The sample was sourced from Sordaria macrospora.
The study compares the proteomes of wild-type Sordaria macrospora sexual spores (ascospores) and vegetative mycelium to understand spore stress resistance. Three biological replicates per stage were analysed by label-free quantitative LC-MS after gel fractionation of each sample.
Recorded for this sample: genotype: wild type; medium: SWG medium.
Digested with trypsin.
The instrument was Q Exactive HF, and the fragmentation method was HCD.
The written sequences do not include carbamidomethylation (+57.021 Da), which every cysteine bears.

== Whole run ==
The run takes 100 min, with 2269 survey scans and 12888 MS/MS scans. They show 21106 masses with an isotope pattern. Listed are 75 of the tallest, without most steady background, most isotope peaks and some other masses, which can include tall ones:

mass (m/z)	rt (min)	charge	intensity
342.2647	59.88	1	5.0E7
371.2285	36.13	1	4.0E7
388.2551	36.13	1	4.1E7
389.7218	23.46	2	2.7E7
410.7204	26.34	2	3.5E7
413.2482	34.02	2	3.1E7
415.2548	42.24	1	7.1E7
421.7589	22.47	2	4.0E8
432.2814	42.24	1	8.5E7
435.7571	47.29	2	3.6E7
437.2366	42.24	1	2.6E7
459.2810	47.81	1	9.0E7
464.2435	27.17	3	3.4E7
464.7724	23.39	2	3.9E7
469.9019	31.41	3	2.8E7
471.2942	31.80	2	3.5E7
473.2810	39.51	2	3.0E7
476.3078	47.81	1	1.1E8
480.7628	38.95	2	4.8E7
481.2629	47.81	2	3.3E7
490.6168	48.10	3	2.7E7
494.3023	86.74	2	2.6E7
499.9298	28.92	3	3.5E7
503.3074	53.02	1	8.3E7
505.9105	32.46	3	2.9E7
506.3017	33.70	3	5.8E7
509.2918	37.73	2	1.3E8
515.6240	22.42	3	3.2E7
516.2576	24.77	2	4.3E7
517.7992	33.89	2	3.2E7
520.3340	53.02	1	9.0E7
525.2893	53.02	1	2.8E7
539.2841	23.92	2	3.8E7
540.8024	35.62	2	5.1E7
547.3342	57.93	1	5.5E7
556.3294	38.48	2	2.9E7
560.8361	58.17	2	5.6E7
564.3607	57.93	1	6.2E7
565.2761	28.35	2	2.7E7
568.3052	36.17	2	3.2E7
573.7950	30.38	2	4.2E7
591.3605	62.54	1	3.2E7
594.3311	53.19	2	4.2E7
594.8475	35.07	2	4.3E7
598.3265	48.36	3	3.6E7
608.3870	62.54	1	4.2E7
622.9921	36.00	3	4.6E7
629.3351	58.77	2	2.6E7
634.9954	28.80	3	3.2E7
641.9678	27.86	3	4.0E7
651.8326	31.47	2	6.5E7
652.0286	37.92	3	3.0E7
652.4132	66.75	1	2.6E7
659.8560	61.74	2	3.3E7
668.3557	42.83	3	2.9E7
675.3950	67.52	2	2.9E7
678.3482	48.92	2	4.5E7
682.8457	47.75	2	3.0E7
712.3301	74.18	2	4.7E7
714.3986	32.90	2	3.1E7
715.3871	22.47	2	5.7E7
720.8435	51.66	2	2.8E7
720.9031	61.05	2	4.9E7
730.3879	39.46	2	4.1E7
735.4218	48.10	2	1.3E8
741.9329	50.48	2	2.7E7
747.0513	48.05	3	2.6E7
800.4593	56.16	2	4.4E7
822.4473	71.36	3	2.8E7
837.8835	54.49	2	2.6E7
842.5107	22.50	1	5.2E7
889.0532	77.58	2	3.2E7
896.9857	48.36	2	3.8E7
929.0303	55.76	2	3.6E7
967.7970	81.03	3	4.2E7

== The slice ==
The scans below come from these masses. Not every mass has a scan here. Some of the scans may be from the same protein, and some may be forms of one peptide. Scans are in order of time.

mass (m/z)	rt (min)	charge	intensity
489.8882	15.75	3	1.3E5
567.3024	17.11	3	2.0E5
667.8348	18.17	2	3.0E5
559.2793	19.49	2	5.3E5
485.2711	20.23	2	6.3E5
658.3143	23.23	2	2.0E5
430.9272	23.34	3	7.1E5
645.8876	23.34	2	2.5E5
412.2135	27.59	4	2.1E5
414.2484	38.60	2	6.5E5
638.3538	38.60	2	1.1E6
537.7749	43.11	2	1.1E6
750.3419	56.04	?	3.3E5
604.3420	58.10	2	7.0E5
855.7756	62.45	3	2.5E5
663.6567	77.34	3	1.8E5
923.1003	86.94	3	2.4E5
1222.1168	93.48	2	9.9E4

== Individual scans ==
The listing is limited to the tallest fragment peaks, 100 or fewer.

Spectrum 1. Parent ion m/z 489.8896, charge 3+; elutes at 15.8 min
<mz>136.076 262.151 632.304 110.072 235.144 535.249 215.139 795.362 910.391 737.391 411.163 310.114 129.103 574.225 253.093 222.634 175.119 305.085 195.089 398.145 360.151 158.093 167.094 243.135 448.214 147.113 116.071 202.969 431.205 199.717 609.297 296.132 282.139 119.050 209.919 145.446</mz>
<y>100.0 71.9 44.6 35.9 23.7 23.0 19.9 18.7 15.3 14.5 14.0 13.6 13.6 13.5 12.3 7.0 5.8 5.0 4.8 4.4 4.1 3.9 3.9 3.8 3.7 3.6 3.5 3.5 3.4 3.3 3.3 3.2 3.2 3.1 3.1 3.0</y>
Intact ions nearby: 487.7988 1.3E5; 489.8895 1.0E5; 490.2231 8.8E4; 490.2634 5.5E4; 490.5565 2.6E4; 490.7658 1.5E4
Best hit: VYTGHDYPSADSR 99%
Protein: Metallo-beta-lactamase domain-containing protein (SMACR_09137, A0A8S8ZGH2)
Explained peaks:
ion	m/z
y1	175.119
y2	262.151
y4	448.214
y5	535.249
y6	632.304
y7	795.362
y8	910.391
y1-NH3	158.093
y3-NH3	360.151
a2	235.144
GH-CO internal	167.094
GH internal	195.089
HD internal	253.093
GHD internal	310.114
TGHD internal	411.163
imm(H)	110.072
imm(Y)	136.076

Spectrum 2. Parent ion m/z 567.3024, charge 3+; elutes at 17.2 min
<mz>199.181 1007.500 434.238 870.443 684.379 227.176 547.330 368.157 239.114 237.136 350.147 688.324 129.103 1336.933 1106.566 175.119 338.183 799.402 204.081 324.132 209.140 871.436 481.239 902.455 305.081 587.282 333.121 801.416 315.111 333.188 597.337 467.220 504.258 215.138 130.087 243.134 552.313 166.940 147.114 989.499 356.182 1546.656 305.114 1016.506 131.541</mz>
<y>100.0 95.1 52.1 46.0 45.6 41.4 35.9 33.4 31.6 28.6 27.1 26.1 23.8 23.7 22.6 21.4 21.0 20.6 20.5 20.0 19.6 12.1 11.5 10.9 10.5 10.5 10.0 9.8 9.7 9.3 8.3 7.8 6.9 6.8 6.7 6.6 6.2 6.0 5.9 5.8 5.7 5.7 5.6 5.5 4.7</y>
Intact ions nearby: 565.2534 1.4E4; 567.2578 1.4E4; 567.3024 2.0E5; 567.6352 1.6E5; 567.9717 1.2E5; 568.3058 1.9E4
Best hit: ILETHVHADHLTASR 99%
Protein: Metallo-beta-lactamase domain-containing protein (SMACR_09137, A0A8S8ZGH2)
Explained peaks:
ion	m/z
y1	175.119
y3	333.188
y4	434.238
y5	547.330
y6	684.379
y7	799.402
y8	870.443
y9	1007.500
y9^2	504.258
y10	1106.566
b2	227.176
b9	1016.506
y9-H2O	989.499
a2	199.181
HV-CO internal	209.140
LT internal	215.138
HV internal	237.136
TH internal	239.114
LE internal	243.134
HAD internal	324.132
THV internal	338.183
ETH-H2O internal	350.147
ETH internal	368.157
LETH internal	481.239

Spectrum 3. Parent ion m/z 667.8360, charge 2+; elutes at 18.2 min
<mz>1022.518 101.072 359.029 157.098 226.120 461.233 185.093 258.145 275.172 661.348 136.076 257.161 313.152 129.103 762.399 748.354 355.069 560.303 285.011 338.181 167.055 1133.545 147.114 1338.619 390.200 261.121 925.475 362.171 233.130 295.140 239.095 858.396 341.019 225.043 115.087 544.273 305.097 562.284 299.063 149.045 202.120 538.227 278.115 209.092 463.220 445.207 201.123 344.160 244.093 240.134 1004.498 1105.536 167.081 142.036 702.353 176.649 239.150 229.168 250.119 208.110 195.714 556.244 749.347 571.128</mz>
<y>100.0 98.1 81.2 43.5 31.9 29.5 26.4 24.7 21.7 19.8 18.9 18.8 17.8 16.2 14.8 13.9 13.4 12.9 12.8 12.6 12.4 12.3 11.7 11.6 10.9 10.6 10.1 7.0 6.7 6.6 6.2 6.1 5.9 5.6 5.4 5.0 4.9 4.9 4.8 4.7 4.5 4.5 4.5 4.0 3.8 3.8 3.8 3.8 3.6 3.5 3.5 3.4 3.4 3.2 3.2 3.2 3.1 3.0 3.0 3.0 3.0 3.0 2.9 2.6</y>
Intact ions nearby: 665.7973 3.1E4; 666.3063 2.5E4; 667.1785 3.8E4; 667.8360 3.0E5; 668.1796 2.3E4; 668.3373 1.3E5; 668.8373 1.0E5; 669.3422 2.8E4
Best hit: SPQPYTTVADQK 99%
Protein: Metallo-beta-lactamase domain-containing protein (SMACR_09137, A0A8S8ZGH2)
Explained peaks:
ion	m/z
y1	147.114
y2	275.172
y3	390.200
y4	461.233
y5	560.303
y6	661.348
y7	762.399
y8	925.475
y9	1022.518
b2	185.093
b3	313.152
y1-H2O	129.103
y2-H2O	257.161
y2-NH3	258.145
y9-H2O	1004.498
y10-NH3	1133.545
b2-H2O	167.081
b3-H2O	295.140
b5-NH3	556.244
a2	157.098
TV internal	201.123
PQ internal	226.120
DQ internal	244.093
PYT-H2O internal	344.160
PYT internal	362.171
PYTT internal	463.220
imm(Q)	101.072
imm(Y)	136.076

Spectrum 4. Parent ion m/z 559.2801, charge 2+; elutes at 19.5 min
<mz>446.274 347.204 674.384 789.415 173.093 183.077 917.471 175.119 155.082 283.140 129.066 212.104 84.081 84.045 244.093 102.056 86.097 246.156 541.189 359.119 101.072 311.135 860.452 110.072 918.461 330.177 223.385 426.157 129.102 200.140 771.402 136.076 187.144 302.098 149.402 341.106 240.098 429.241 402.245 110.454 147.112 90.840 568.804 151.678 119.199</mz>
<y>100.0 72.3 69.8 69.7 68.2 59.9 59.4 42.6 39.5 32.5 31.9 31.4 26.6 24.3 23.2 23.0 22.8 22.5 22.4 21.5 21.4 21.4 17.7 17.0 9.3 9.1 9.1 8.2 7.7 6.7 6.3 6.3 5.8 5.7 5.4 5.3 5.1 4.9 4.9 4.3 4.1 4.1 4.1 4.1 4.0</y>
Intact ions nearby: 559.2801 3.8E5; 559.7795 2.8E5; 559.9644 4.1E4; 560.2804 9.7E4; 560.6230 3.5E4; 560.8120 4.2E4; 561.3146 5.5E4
Best hit: EAGADDIVTAR 99%
Protein: Peptide hydrolase (SMACR_01126, A0A8S8ZU21)
Explained peaks:
ion	m/z
y1	175.119
y2	246.156
y3	347.204
y4	446.274
y6	674.384
y7	789.415
y8	860.452
y9	917.471
y3-NH3	330.177
y4-NH3	429.241
y7-H2O	771.402
b2-H2O	183.077
b3-H2O	240.098
b4-H2O	311.135
b5-H2O	426.157
b6-H2O	541.189
a1	102.056
a2	173.093
AG-CO internal	101.072
AG internal	129.066
GAD internal	244.093
ADD internal	302.098
GADD internal	359.119
imm(E-H2O)	84.045
imm(L/I)	86.097

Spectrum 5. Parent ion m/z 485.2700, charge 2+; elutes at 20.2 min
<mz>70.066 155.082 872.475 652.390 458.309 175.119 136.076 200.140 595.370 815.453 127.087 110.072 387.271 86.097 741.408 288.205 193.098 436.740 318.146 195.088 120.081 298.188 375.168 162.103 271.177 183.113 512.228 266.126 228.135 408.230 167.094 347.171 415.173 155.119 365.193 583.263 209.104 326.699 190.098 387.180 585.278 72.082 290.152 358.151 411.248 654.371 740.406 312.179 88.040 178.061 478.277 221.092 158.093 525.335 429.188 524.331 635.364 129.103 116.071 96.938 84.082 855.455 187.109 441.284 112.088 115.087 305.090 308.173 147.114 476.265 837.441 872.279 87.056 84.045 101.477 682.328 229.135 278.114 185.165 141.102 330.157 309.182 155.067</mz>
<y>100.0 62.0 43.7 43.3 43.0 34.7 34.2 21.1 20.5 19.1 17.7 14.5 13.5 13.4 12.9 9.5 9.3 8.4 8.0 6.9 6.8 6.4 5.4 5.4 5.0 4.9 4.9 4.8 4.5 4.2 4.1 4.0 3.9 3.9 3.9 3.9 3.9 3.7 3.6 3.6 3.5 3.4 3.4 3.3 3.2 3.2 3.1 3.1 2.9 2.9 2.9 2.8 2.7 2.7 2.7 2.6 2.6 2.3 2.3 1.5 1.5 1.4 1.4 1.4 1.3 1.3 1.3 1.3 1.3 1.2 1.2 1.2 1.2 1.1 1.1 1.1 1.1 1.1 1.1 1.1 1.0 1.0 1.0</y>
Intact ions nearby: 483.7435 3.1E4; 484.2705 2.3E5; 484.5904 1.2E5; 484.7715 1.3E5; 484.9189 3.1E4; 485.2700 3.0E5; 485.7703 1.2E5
Best hit: ALTCHVLR 30%
Protein: Squalene/phytoene synthase (SMACR_07863, A0A8S8ZFJ4), if the peptide is right
Explained peaks:
ion	m/z
y1	175.119
y2	288.205
y3	387.271
y4	524.331
b5	583.263
b6	682.328
y1-NH3	158.093
y2-NH3	271.177
precursor-H2O^2	476.265
imm(V)	72.082
imm(L/I)	86.097
imm(H)	110.072
imm(R-NH3)	112.088

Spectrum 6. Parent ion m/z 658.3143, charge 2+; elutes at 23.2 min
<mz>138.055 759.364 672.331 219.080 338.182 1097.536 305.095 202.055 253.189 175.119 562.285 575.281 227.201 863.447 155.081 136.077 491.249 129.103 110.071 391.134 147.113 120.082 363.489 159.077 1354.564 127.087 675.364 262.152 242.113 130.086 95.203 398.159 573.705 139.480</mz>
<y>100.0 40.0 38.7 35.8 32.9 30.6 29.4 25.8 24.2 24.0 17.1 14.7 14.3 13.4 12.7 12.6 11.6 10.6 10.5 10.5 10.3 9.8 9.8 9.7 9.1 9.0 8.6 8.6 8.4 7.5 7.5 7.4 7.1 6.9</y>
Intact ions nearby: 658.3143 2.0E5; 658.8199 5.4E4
Best hit: AM[+15.9949]SFSTIANETK 99%
Protein: PCI domain-containing protein (SMACR_03510, A0A8S8ZHX5)
Explained peaks:
ion	m/z
y1	147.113
y4	491.249
y5	562.285
y6	675.364
y6^2	338.182
y8	863.447
y10	1097.536
b2	219.080
y1-H2O	129.103
y1-NH3	130.086
b2-CH4SO	155.081
b3-CH4SO	242.113
imm(F)	120.082

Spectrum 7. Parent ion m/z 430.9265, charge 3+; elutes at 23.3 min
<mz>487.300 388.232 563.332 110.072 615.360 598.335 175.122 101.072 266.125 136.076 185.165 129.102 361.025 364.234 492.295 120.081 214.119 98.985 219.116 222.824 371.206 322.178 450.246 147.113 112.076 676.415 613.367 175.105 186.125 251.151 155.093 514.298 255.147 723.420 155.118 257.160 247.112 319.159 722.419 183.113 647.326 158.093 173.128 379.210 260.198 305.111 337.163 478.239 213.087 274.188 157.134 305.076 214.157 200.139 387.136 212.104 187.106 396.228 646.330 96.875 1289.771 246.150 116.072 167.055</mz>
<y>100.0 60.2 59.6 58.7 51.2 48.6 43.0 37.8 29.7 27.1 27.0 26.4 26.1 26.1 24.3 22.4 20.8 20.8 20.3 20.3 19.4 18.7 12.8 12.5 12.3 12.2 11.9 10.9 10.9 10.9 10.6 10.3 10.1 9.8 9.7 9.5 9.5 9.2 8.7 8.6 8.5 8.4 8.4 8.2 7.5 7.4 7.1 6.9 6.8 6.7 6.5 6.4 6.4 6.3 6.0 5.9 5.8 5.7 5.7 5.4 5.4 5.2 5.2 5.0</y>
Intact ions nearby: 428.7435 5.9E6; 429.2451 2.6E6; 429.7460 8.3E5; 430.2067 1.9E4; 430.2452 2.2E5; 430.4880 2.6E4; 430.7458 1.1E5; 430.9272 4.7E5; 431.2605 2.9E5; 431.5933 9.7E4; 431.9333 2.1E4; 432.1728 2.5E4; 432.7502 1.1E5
Best hit: LLHQALQVNVR 99%
Protein: Metallo-beta-lactamase domain-containing protein (SMACR_09137, A0A8S8ZGH2)
Explained peaks:
ion	m/z
y1	175.122
y2	274.188
y3	388.232
y4	487.300
y5	615.360
b3	364.234
b4	492.295
b5	563.332
b6	676.415
y1-NH3	158.093
y2-NH3	257.160
y3-NH3	371.206
y5-NH3	598.335
VN-CO internal	186.125
VN internal	214.119
LH internal	251.151
HQ internal	266.125
HQA internal	337.163
LHQ internal	379.210
LHQA internal	450.246
imm(Q)	101.072
imm(H)	110.072

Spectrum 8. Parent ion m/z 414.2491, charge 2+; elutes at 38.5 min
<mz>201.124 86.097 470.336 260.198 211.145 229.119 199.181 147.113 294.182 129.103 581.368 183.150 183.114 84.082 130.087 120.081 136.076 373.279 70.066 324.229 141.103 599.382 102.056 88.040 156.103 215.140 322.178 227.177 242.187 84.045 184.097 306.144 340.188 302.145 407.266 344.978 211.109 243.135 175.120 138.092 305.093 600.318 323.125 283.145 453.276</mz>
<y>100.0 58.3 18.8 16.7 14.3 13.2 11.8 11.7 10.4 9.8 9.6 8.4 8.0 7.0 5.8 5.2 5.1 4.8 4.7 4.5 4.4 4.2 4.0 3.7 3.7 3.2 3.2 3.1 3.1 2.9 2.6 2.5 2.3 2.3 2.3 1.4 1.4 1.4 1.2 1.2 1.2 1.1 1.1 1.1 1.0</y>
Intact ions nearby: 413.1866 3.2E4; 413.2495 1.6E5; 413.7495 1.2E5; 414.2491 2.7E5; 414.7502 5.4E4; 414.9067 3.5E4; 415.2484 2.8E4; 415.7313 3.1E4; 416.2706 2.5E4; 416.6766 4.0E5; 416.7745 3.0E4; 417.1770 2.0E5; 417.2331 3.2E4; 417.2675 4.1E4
Best hit: DLEPLLK 99%
Protein: Peptide hydrolase (SMACR_01126, A0A8S8ZU21)
Explained peaks:
ion	m/z
y1	147.113
y2	260.198
y3	373.279
y4	470.336
y5	599.382
b2	229.119
y1-H2O	129.103
y1-NH3	130.087
y2-H2O	242.187
y5-H2O	581.368
b2-H2O	211.109
a1	88.040
a2	201.124
PL-CO internal	183.150
LL-CO internal	199.181
PL internal	211.145
LE-CO internal	215.140
LL internal	227.177
LE internal	243.135
LEP-H2O internal	322.178
PLL internal	324.229
LEP internal	340.188
LEPL internal	453.276
imm(P)	70.066
imm(E-H2O)	84.045
imm(K-NH3)	84.082
imm(L/I)	86.097
imm(E)	102.056

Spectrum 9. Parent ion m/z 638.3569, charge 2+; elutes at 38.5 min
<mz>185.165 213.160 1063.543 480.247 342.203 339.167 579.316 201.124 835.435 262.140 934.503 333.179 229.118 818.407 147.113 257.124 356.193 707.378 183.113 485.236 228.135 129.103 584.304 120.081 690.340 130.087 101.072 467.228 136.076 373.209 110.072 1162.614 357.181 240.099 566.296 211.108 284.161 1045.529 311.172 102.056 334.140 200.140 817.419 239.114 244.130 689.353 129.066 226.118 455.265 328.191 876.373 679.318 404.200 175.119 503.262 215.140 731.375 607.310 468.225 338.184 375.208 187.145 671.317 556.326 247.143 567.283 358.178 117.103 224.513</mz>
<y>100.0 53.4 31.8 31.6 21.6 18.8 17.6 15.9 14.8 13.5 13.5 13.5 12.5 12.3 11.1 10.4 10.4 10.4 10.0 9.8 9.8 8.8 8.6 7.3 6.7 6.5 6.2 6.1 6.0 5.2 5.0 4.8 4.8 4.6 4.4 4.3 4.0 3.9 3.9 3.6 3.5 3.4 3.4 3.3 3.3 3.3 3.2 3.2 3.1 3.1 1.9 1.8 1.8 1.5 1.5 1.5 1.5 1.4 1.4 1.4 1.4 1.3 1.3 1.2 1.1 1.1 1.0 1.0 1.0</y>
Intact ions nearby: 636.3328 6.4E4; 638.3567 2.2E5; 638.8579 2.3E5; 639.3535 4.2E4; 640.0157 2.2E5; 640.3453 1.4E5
Best hit: IVEVQQVFADK 90%
Protein: Metallo-beta-lactamase domain-containing protein (SMACR_09137, A0A8S8ZGH2)
Explained peaks:
ion	m/z
y1	147.113
y2	262.140
y3	333.179
y4	480.247
y5	579.316
y6	707.378
y7	835.435
y8	934.503
y9	1063.543
y10	1162.614
b2	213.160
b3	342.203
y1-H2O	129.103
y1-NH3	130.087
y2-H2O	244.130
y7-H2O	817.419
y7-NH3	818.407
y9-H2O	1045.529
a2	185.165
VQ-CO internal	200.140
VE-CO internal	201.124
VE-H2O internal	211.108
VQ internal	228.135
VE internal	229.118
VF internal	247.143
QQ internal	257.124
FAD internal	334.140
VQQ internal	356.193
VQQV internal	455.265
EVQQ internal	485.236
QQVF internal	503.262
imm(Q)	101.072
imm(E)	102.056
imm(F)	120.081

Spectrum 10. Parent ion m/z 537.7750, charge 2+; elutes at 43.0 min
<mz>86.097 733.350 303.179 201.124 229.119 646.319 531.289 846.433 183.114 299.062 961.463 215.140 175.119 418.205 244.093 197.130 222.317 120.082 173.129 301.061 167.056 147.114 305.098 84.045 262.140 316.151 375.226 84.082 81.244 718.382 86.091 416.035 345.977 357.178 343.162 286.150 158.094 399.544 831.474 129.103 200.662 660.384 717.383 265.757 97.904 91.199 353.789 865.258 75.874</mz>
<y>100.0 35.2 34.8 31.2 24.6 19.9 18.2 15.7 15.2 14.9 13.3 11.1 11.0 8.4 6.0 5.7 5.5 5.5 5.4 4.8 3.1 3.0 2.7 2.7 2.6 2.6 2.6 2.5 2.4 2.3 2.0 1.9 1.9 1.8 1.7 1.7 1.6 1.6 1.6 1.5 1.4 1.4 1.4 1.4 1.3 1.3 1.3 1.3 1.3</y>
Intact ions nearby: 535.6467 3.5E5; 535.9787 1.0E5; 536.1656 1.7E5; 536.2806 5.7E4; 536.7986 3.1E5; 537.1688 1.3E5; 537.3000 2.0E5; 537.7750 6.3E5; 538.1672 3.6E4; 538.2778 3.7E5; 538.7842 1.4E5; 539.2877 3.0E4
Best hit: LDLSDLDGAR 99%
Protein: PCI domain-containing protein (SMACR_03510, A0A8S8ZHX5)
Explained peaks:
ion	m/z
y1	175.119
y3	303.179
y4	418.205
y5	531.289
y6	646.319
y7	733.350
y8	846.433
y9	961.463
b2	229.119
y1-NH3	158.094
y3-NH3	286.150
a2	201.124
DGA internal	244.093
DLS internal	316.151
LDGA internal	357.178
imm(L/I)	86.097

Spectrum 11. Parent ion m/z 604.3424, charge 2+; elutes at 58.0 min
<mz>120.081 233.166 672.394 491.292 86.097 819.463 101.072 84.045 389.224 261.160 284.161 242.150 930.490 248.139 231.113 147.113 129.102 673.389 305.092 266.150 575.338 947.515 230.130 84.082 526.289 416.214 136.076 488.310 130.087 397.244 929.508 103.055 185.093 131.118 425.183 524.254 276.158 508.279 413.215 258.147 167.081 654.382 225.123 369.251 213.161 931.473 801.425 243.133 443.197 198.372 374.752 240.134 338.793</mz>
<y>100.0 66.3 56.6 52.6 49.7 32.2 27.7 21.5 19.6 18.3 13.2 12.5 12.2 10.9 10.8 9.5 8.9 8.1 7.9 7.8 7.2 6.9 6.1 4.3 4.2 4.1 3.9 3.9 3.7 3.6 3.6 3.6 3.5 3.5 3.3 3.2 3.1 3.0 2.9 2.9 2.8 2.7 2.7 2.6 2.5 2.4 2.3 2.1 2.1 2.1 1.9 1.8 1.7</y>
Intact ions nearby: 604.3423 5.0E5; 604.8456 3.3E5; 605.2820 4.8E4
Best hit: FLQFPSVLEK 99%
Protein: ArsA/GET3 Anion-transporting ATPase-like domain-containing protein (SMACR_06616, A0A8S8ZQ68)
Explained peaks:
ion	m/z
y1	147.113
y2	276.158
y4	488.310
y5	575.338
y6	672.394
y7	819.463
y8	947.515
b2	261.160
b3	389.224
y1-H2O	129.102
y1-NH3	130.087
y2-H2O	258.147
y6-H2O	654.382
y8-H2O	929.508
y8-NH3	930.490
b7-H2O	801.425
a2	233.166
PS-H2O internal	167.081
PS internal	185.093
VL internal	213.161
LE-H2O internal	225.123
LQ internal	242.150
LE internal	243.133
PSV-H2O internal	266.150
PSV internal	284.161
PSVL internal	397.244
PSVLE internal	526.289
imm(E-H2O)	84.045
imm(K-NH3)	84.082
imm(L/I)	86.097
imm(Q)	101.072
imm(F)	120.081

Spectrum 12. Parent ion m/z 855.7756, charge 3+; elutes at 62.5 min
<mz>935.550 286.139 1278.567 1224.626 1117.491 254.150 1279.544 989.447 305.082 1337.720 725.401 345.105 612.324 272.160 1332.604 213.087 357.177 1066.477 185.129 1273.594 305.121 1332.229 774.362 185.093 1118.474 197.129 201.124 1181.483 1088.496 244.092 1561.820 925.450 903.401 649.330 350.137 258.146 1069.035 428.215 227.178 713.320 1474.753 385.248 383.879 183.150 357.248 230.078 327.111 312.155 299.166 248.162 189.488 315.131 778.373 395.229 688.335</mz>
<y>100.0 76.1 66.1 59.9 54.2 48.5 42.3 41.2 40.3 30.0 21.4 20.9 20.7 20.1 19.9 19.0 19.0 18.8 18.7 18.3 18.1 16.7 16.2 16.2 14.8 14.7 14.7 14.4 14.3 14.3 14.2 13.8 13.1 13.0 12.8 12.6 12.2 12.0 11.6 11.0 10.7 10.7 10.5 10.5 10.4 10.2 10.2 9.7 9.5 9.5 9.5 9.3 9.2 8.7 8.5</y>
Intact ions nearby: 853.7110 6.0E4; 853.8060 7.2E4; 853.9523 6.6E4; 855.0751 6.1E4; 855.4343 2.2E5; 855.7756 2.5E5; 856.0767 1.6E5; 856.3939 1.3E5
Best hit: GDLAAYDLLASHISSDPLLAQHTR selected as M+1 90%
Protein: PCI domain-containing protein (SMACR_03510, A0A8S8ZHX5)
Explained peaks:
ion	m/z
y5	612.324
y6	725.401
y8	935.550
y11	1224.626
y12	1337.720
y13	1474.753
y14	1561.820
y19^2	1069.035
b3	286.139
b4	357.177
b5	428.215
a3	258.146
LAS-H2O internal	254.150
LAS internal	272.160
AYD internal	350.137
LLAS internal	385.248

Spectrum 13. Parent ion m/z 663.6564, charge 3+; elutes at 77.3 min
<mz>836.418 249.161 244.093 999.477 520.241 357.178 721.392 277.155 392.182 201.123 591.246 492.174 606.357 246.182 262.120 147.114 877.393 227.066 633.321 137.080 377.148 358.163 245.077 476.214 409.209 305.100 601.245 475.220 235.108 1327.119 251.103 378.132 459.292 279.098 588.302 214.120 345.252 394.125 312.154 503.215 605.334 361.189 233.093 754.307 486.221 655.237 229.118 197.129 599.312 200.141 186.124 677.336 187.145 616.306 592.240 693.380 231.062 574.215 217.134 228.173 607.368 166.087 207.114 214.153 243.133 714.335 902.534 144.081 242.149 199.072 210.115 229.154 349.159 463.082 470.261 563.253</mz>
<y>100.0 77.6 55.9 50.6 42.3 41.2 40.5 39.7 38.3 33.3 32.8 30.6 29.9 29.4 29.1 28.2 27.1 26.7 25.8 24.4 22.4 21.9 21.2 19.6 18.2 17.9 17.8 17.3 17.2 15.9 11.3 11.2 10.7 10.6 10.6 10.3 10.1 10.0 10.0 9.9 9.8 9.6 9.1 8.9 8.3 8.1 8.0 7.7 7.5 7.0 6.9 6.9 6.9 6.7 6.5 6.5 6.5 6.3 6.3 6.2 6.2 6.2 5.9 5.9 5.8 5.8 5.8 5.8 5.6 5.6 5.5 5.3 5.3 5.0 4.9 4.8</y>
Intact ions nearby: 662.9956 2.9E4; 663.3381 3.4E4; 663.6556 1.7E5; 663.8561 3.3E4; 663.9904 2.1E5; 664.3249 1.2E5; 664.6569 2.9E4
Best hit: YLDQIEDLYDDFNVVK 99%
Protein: ArsA/GET3 Anion-transporting ATPase-like domain-containing protein (SMACR_06616, A0A8S8ZQ68)
Explained peaks:
ion	m/z
y1	147.114
y2	246.182
y3	345.252
y4	459.292
y5	606.357
y6	721.392
y7	836.418
y8	999.477
b2	277.155
b3	392.182
b4	520.241
b5	633.321
b7	877.393
y2-H2O	228.173
y2-NH3	229.154
b4-NH3	503.215
b5-NH3	616.306
a2	249.161
a5	605.334
NV-CO internal	186.124
LD-CO internal	201.123
NV internal	214.120
QI-CO internal	214.153
ED-H2O internal	227.066
LD internal	229.118
DD internal	231.062
QI internal	242.149
IE internal	243.133
DQ internal	244.093
ED internal	245.077
YD-CO internal	251.103
FN internal	262.120
YD internal	279.098
LDQ internal	357.178
IED internal	358.163
FNV internal	361.189
DFN internal	377.148
DDF internal	378.132
YDD internal	394.125
LDQI internal	470.261
DFNV internal	476.214
DQIE internal	486.221
DDFN internal	492.174

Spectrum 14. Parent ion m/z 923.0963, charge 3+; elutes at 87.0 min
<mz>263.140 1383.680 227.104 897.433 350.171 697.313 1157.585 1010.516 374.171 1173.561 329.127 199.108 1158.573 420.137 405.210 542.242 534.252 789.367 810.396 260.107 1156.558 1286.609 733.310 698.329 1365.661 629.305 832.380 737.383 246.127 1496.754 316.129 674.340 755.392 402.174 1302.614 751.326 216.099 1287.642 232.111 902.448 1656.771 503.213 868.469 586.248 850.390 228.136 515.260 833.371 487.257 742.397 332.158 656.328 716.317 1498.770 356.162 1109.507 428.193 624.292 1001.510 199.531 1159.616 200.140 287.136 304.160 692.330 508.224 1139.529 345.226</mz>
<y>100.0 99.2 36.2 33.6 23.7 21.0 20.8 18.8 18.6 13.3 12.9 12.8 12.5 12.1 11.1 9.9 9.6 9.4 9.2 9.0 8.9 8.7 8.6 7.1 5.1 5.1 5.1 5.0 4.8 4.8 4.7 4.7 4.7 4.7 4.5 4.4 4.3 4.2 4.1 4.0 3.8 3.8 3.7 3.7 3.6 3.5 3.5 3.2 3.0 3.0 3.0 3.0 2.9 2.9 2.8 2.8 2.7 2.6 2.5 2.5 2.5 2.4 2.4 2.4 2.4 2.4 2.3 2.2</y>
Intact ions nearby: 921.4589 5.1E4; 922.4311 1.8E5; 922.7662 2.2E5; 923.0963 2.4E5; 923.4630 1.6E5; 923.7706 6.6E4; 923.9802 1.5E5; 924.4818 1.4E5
Best hit: DASQTTFVCVCIPEFLSLYETER selected as M+2 99%
Protein: ArsA/GET3 Anion-transporting ATPase-like domain-containing protein (SMACR_06616, A0A8S8ZQ68)
Explained peaks:
ion	m/z
y2	304.160
y3	405.210
y4	534.252
y5	697.313
y6	810.396
y7	897.433
y8	1010.516
y9	1157.585
y10	1286.609
y11	1383.680
y11^2	692.330
y12	1496.754
y13	1656.771
b5	503.213
b7	751.326
b8	850.390
b10	1109.507
y2-NH3	287.136
y11-H2O	1365.661
y19-H2O^2	1173.561
b6-H2O	586.248
b7-H2O	733.310
b8-H2O	832.380
b8-NH3	833.371
PE-CO internal	199.108
SQ internal	216.099
PE internal	227.104
VC-CO internal	232.111
VC internal	260.107
TTF-H2O internal	332.158
TTF internal	350.171
PEF-H2O internal	356.162
PEF internal	374.171
CVC internal	420.137
IPEF internal	487.257
TFVC internal	508.224

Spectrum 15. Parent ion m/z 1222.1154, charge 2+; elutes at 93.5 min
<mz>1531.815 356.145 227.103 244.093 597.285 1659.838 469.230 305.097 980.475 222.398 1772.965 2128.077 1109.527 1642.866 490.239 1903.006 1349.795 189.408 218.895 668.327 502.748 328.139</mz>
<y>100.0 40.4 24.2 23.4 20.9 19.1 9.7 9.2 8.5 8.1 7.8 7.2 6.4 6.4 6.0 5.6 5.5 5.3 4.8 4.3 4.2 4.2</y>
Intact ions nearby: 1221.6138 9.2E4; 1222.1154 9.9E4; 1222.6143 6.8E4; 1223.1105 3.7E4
Best hit: DQAPEELQPLVLEFETLWER selected as M+1 90%
Protein: PCI domain-containing protein (SMACR_03510, A0A8S8ZHX5)
Explained peaks:
ion	m/z
y3	490.239
y7	980.475
y8	1109.527
y12	1531.815
y14	1772.965
y17	2128.077
b2	244.093
y13-NH3	1642.866
PE internal	227.103
PEE internal	356.145
PEEL internal	469.230
PEELQ internal	597.285

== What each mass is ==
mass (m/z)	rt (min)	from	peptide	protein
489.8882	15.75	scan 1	VYTGHDYPSADSR	Metallo-beta-lactamase domain-containing protein (A0A8S8ZGH2)
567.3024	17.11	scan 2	ILETHVHADHLTASR	Metallo-beta-lactamase domain-containing protein (A0A8S8ZGH2)
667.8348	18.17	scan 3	SPQPYTTVADQK	Metallo-beta-lactamase domain-containing protein (A0A8S8ZGH2)
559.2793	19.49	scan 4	EAGADDIVTAR	Peptide hydrolase (A0A8S8ZU21)
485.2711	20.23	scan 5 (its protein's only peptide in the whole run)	ALTCHVLR (only a guess)	Squalene/phytoene synthase (A0A8S8ZFJ4), if the peptide is right (rests on one peptide)
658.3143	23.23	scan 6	AM[+15.9949]SFSTIANETK	PCI domain-containing protein (A0A8S8ZHX5)
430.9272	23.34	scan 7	LLHQALQVNVR	Metallo-beta-lactamase domain-containing protein (A0A8S8ZGH2)
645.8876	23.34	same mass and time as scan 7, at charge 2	LLHQALQVNVR	Metallo-beta-lactamase domain-containing protein (A0A8S8ZGH2)
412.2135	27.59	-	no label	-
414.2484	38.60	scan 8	DLEPLLK	Peptide hydrolase (A0A8S8ZU21)
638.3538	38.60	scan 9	IVEVQQVFADK	Metallo-beta-lactamase domain-containing protein (A0A8S8ZGH2)
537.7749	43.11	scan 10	LDLSDLDGAR	PCI domain-containing protein (A0A8S8ZHX5)
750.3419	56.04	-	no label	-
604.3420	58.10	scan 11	FLQFPSVLEK	ArsA/GET3 Anion-transporting ATPase-like domain-containing protein (A0A8S8ZQ68)
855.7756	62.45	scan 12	GDLAAYDLLASHISSDPLLAQHTR selected as M+1	PCI domain-containing protein (A0A8S8ZHX5)
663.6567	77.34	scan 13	YLDQIEDLYDDFNVVK	ArsA/GET3 Anion-transporting ATPase-like domain-containing protein (A0A8S8ZQ68)
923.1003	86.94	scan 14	DASQTTFVCVCIPEFLSLYETER selected as M+2	ArsA/GET3 Anion-transporting ATPase-like domain-containing protein (A0A8S8ZQ68)
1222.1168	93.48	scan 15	DQAPEELQPLVLEFETLWER selected as M+1	PCI domain-containing protein (A0A8S8ZHX5)

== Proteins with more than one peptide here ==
- Scans 1, 2, 3, 7 and 9: 5 peptides of Metallo-beta-lactamase domain-containing protein (SMACR_09137, A0A8S8ZGH2). These scans cover residues 82-96, 128-138, 230-254 and 285-295 of its 317 residues.
- Scans 4 and 8: 2 peptides of Peptide hydrolase (SMACR_01126, A0A8S8ZU21). These scans cover residues 104-110 and 154-164 of its 404 residues.
- Scans 6, 10, 12 and 15: 4 peptides of PCI domain-containing protein (SMACR_03510, A0A8S8ZHX5). These scans cover residues 15-34, 126-135, 248-271 and 295-306 of its 381 residues.
- Scans 11, 13 and 14: 3 peptides of ArsA/GET3 Anion-transporting ATPase-like domain-containing protein (SMACR_06616, A0A8S8ZQ68). These scans cover residues 167-176, 231-253 and 295-310 of its 339 residues.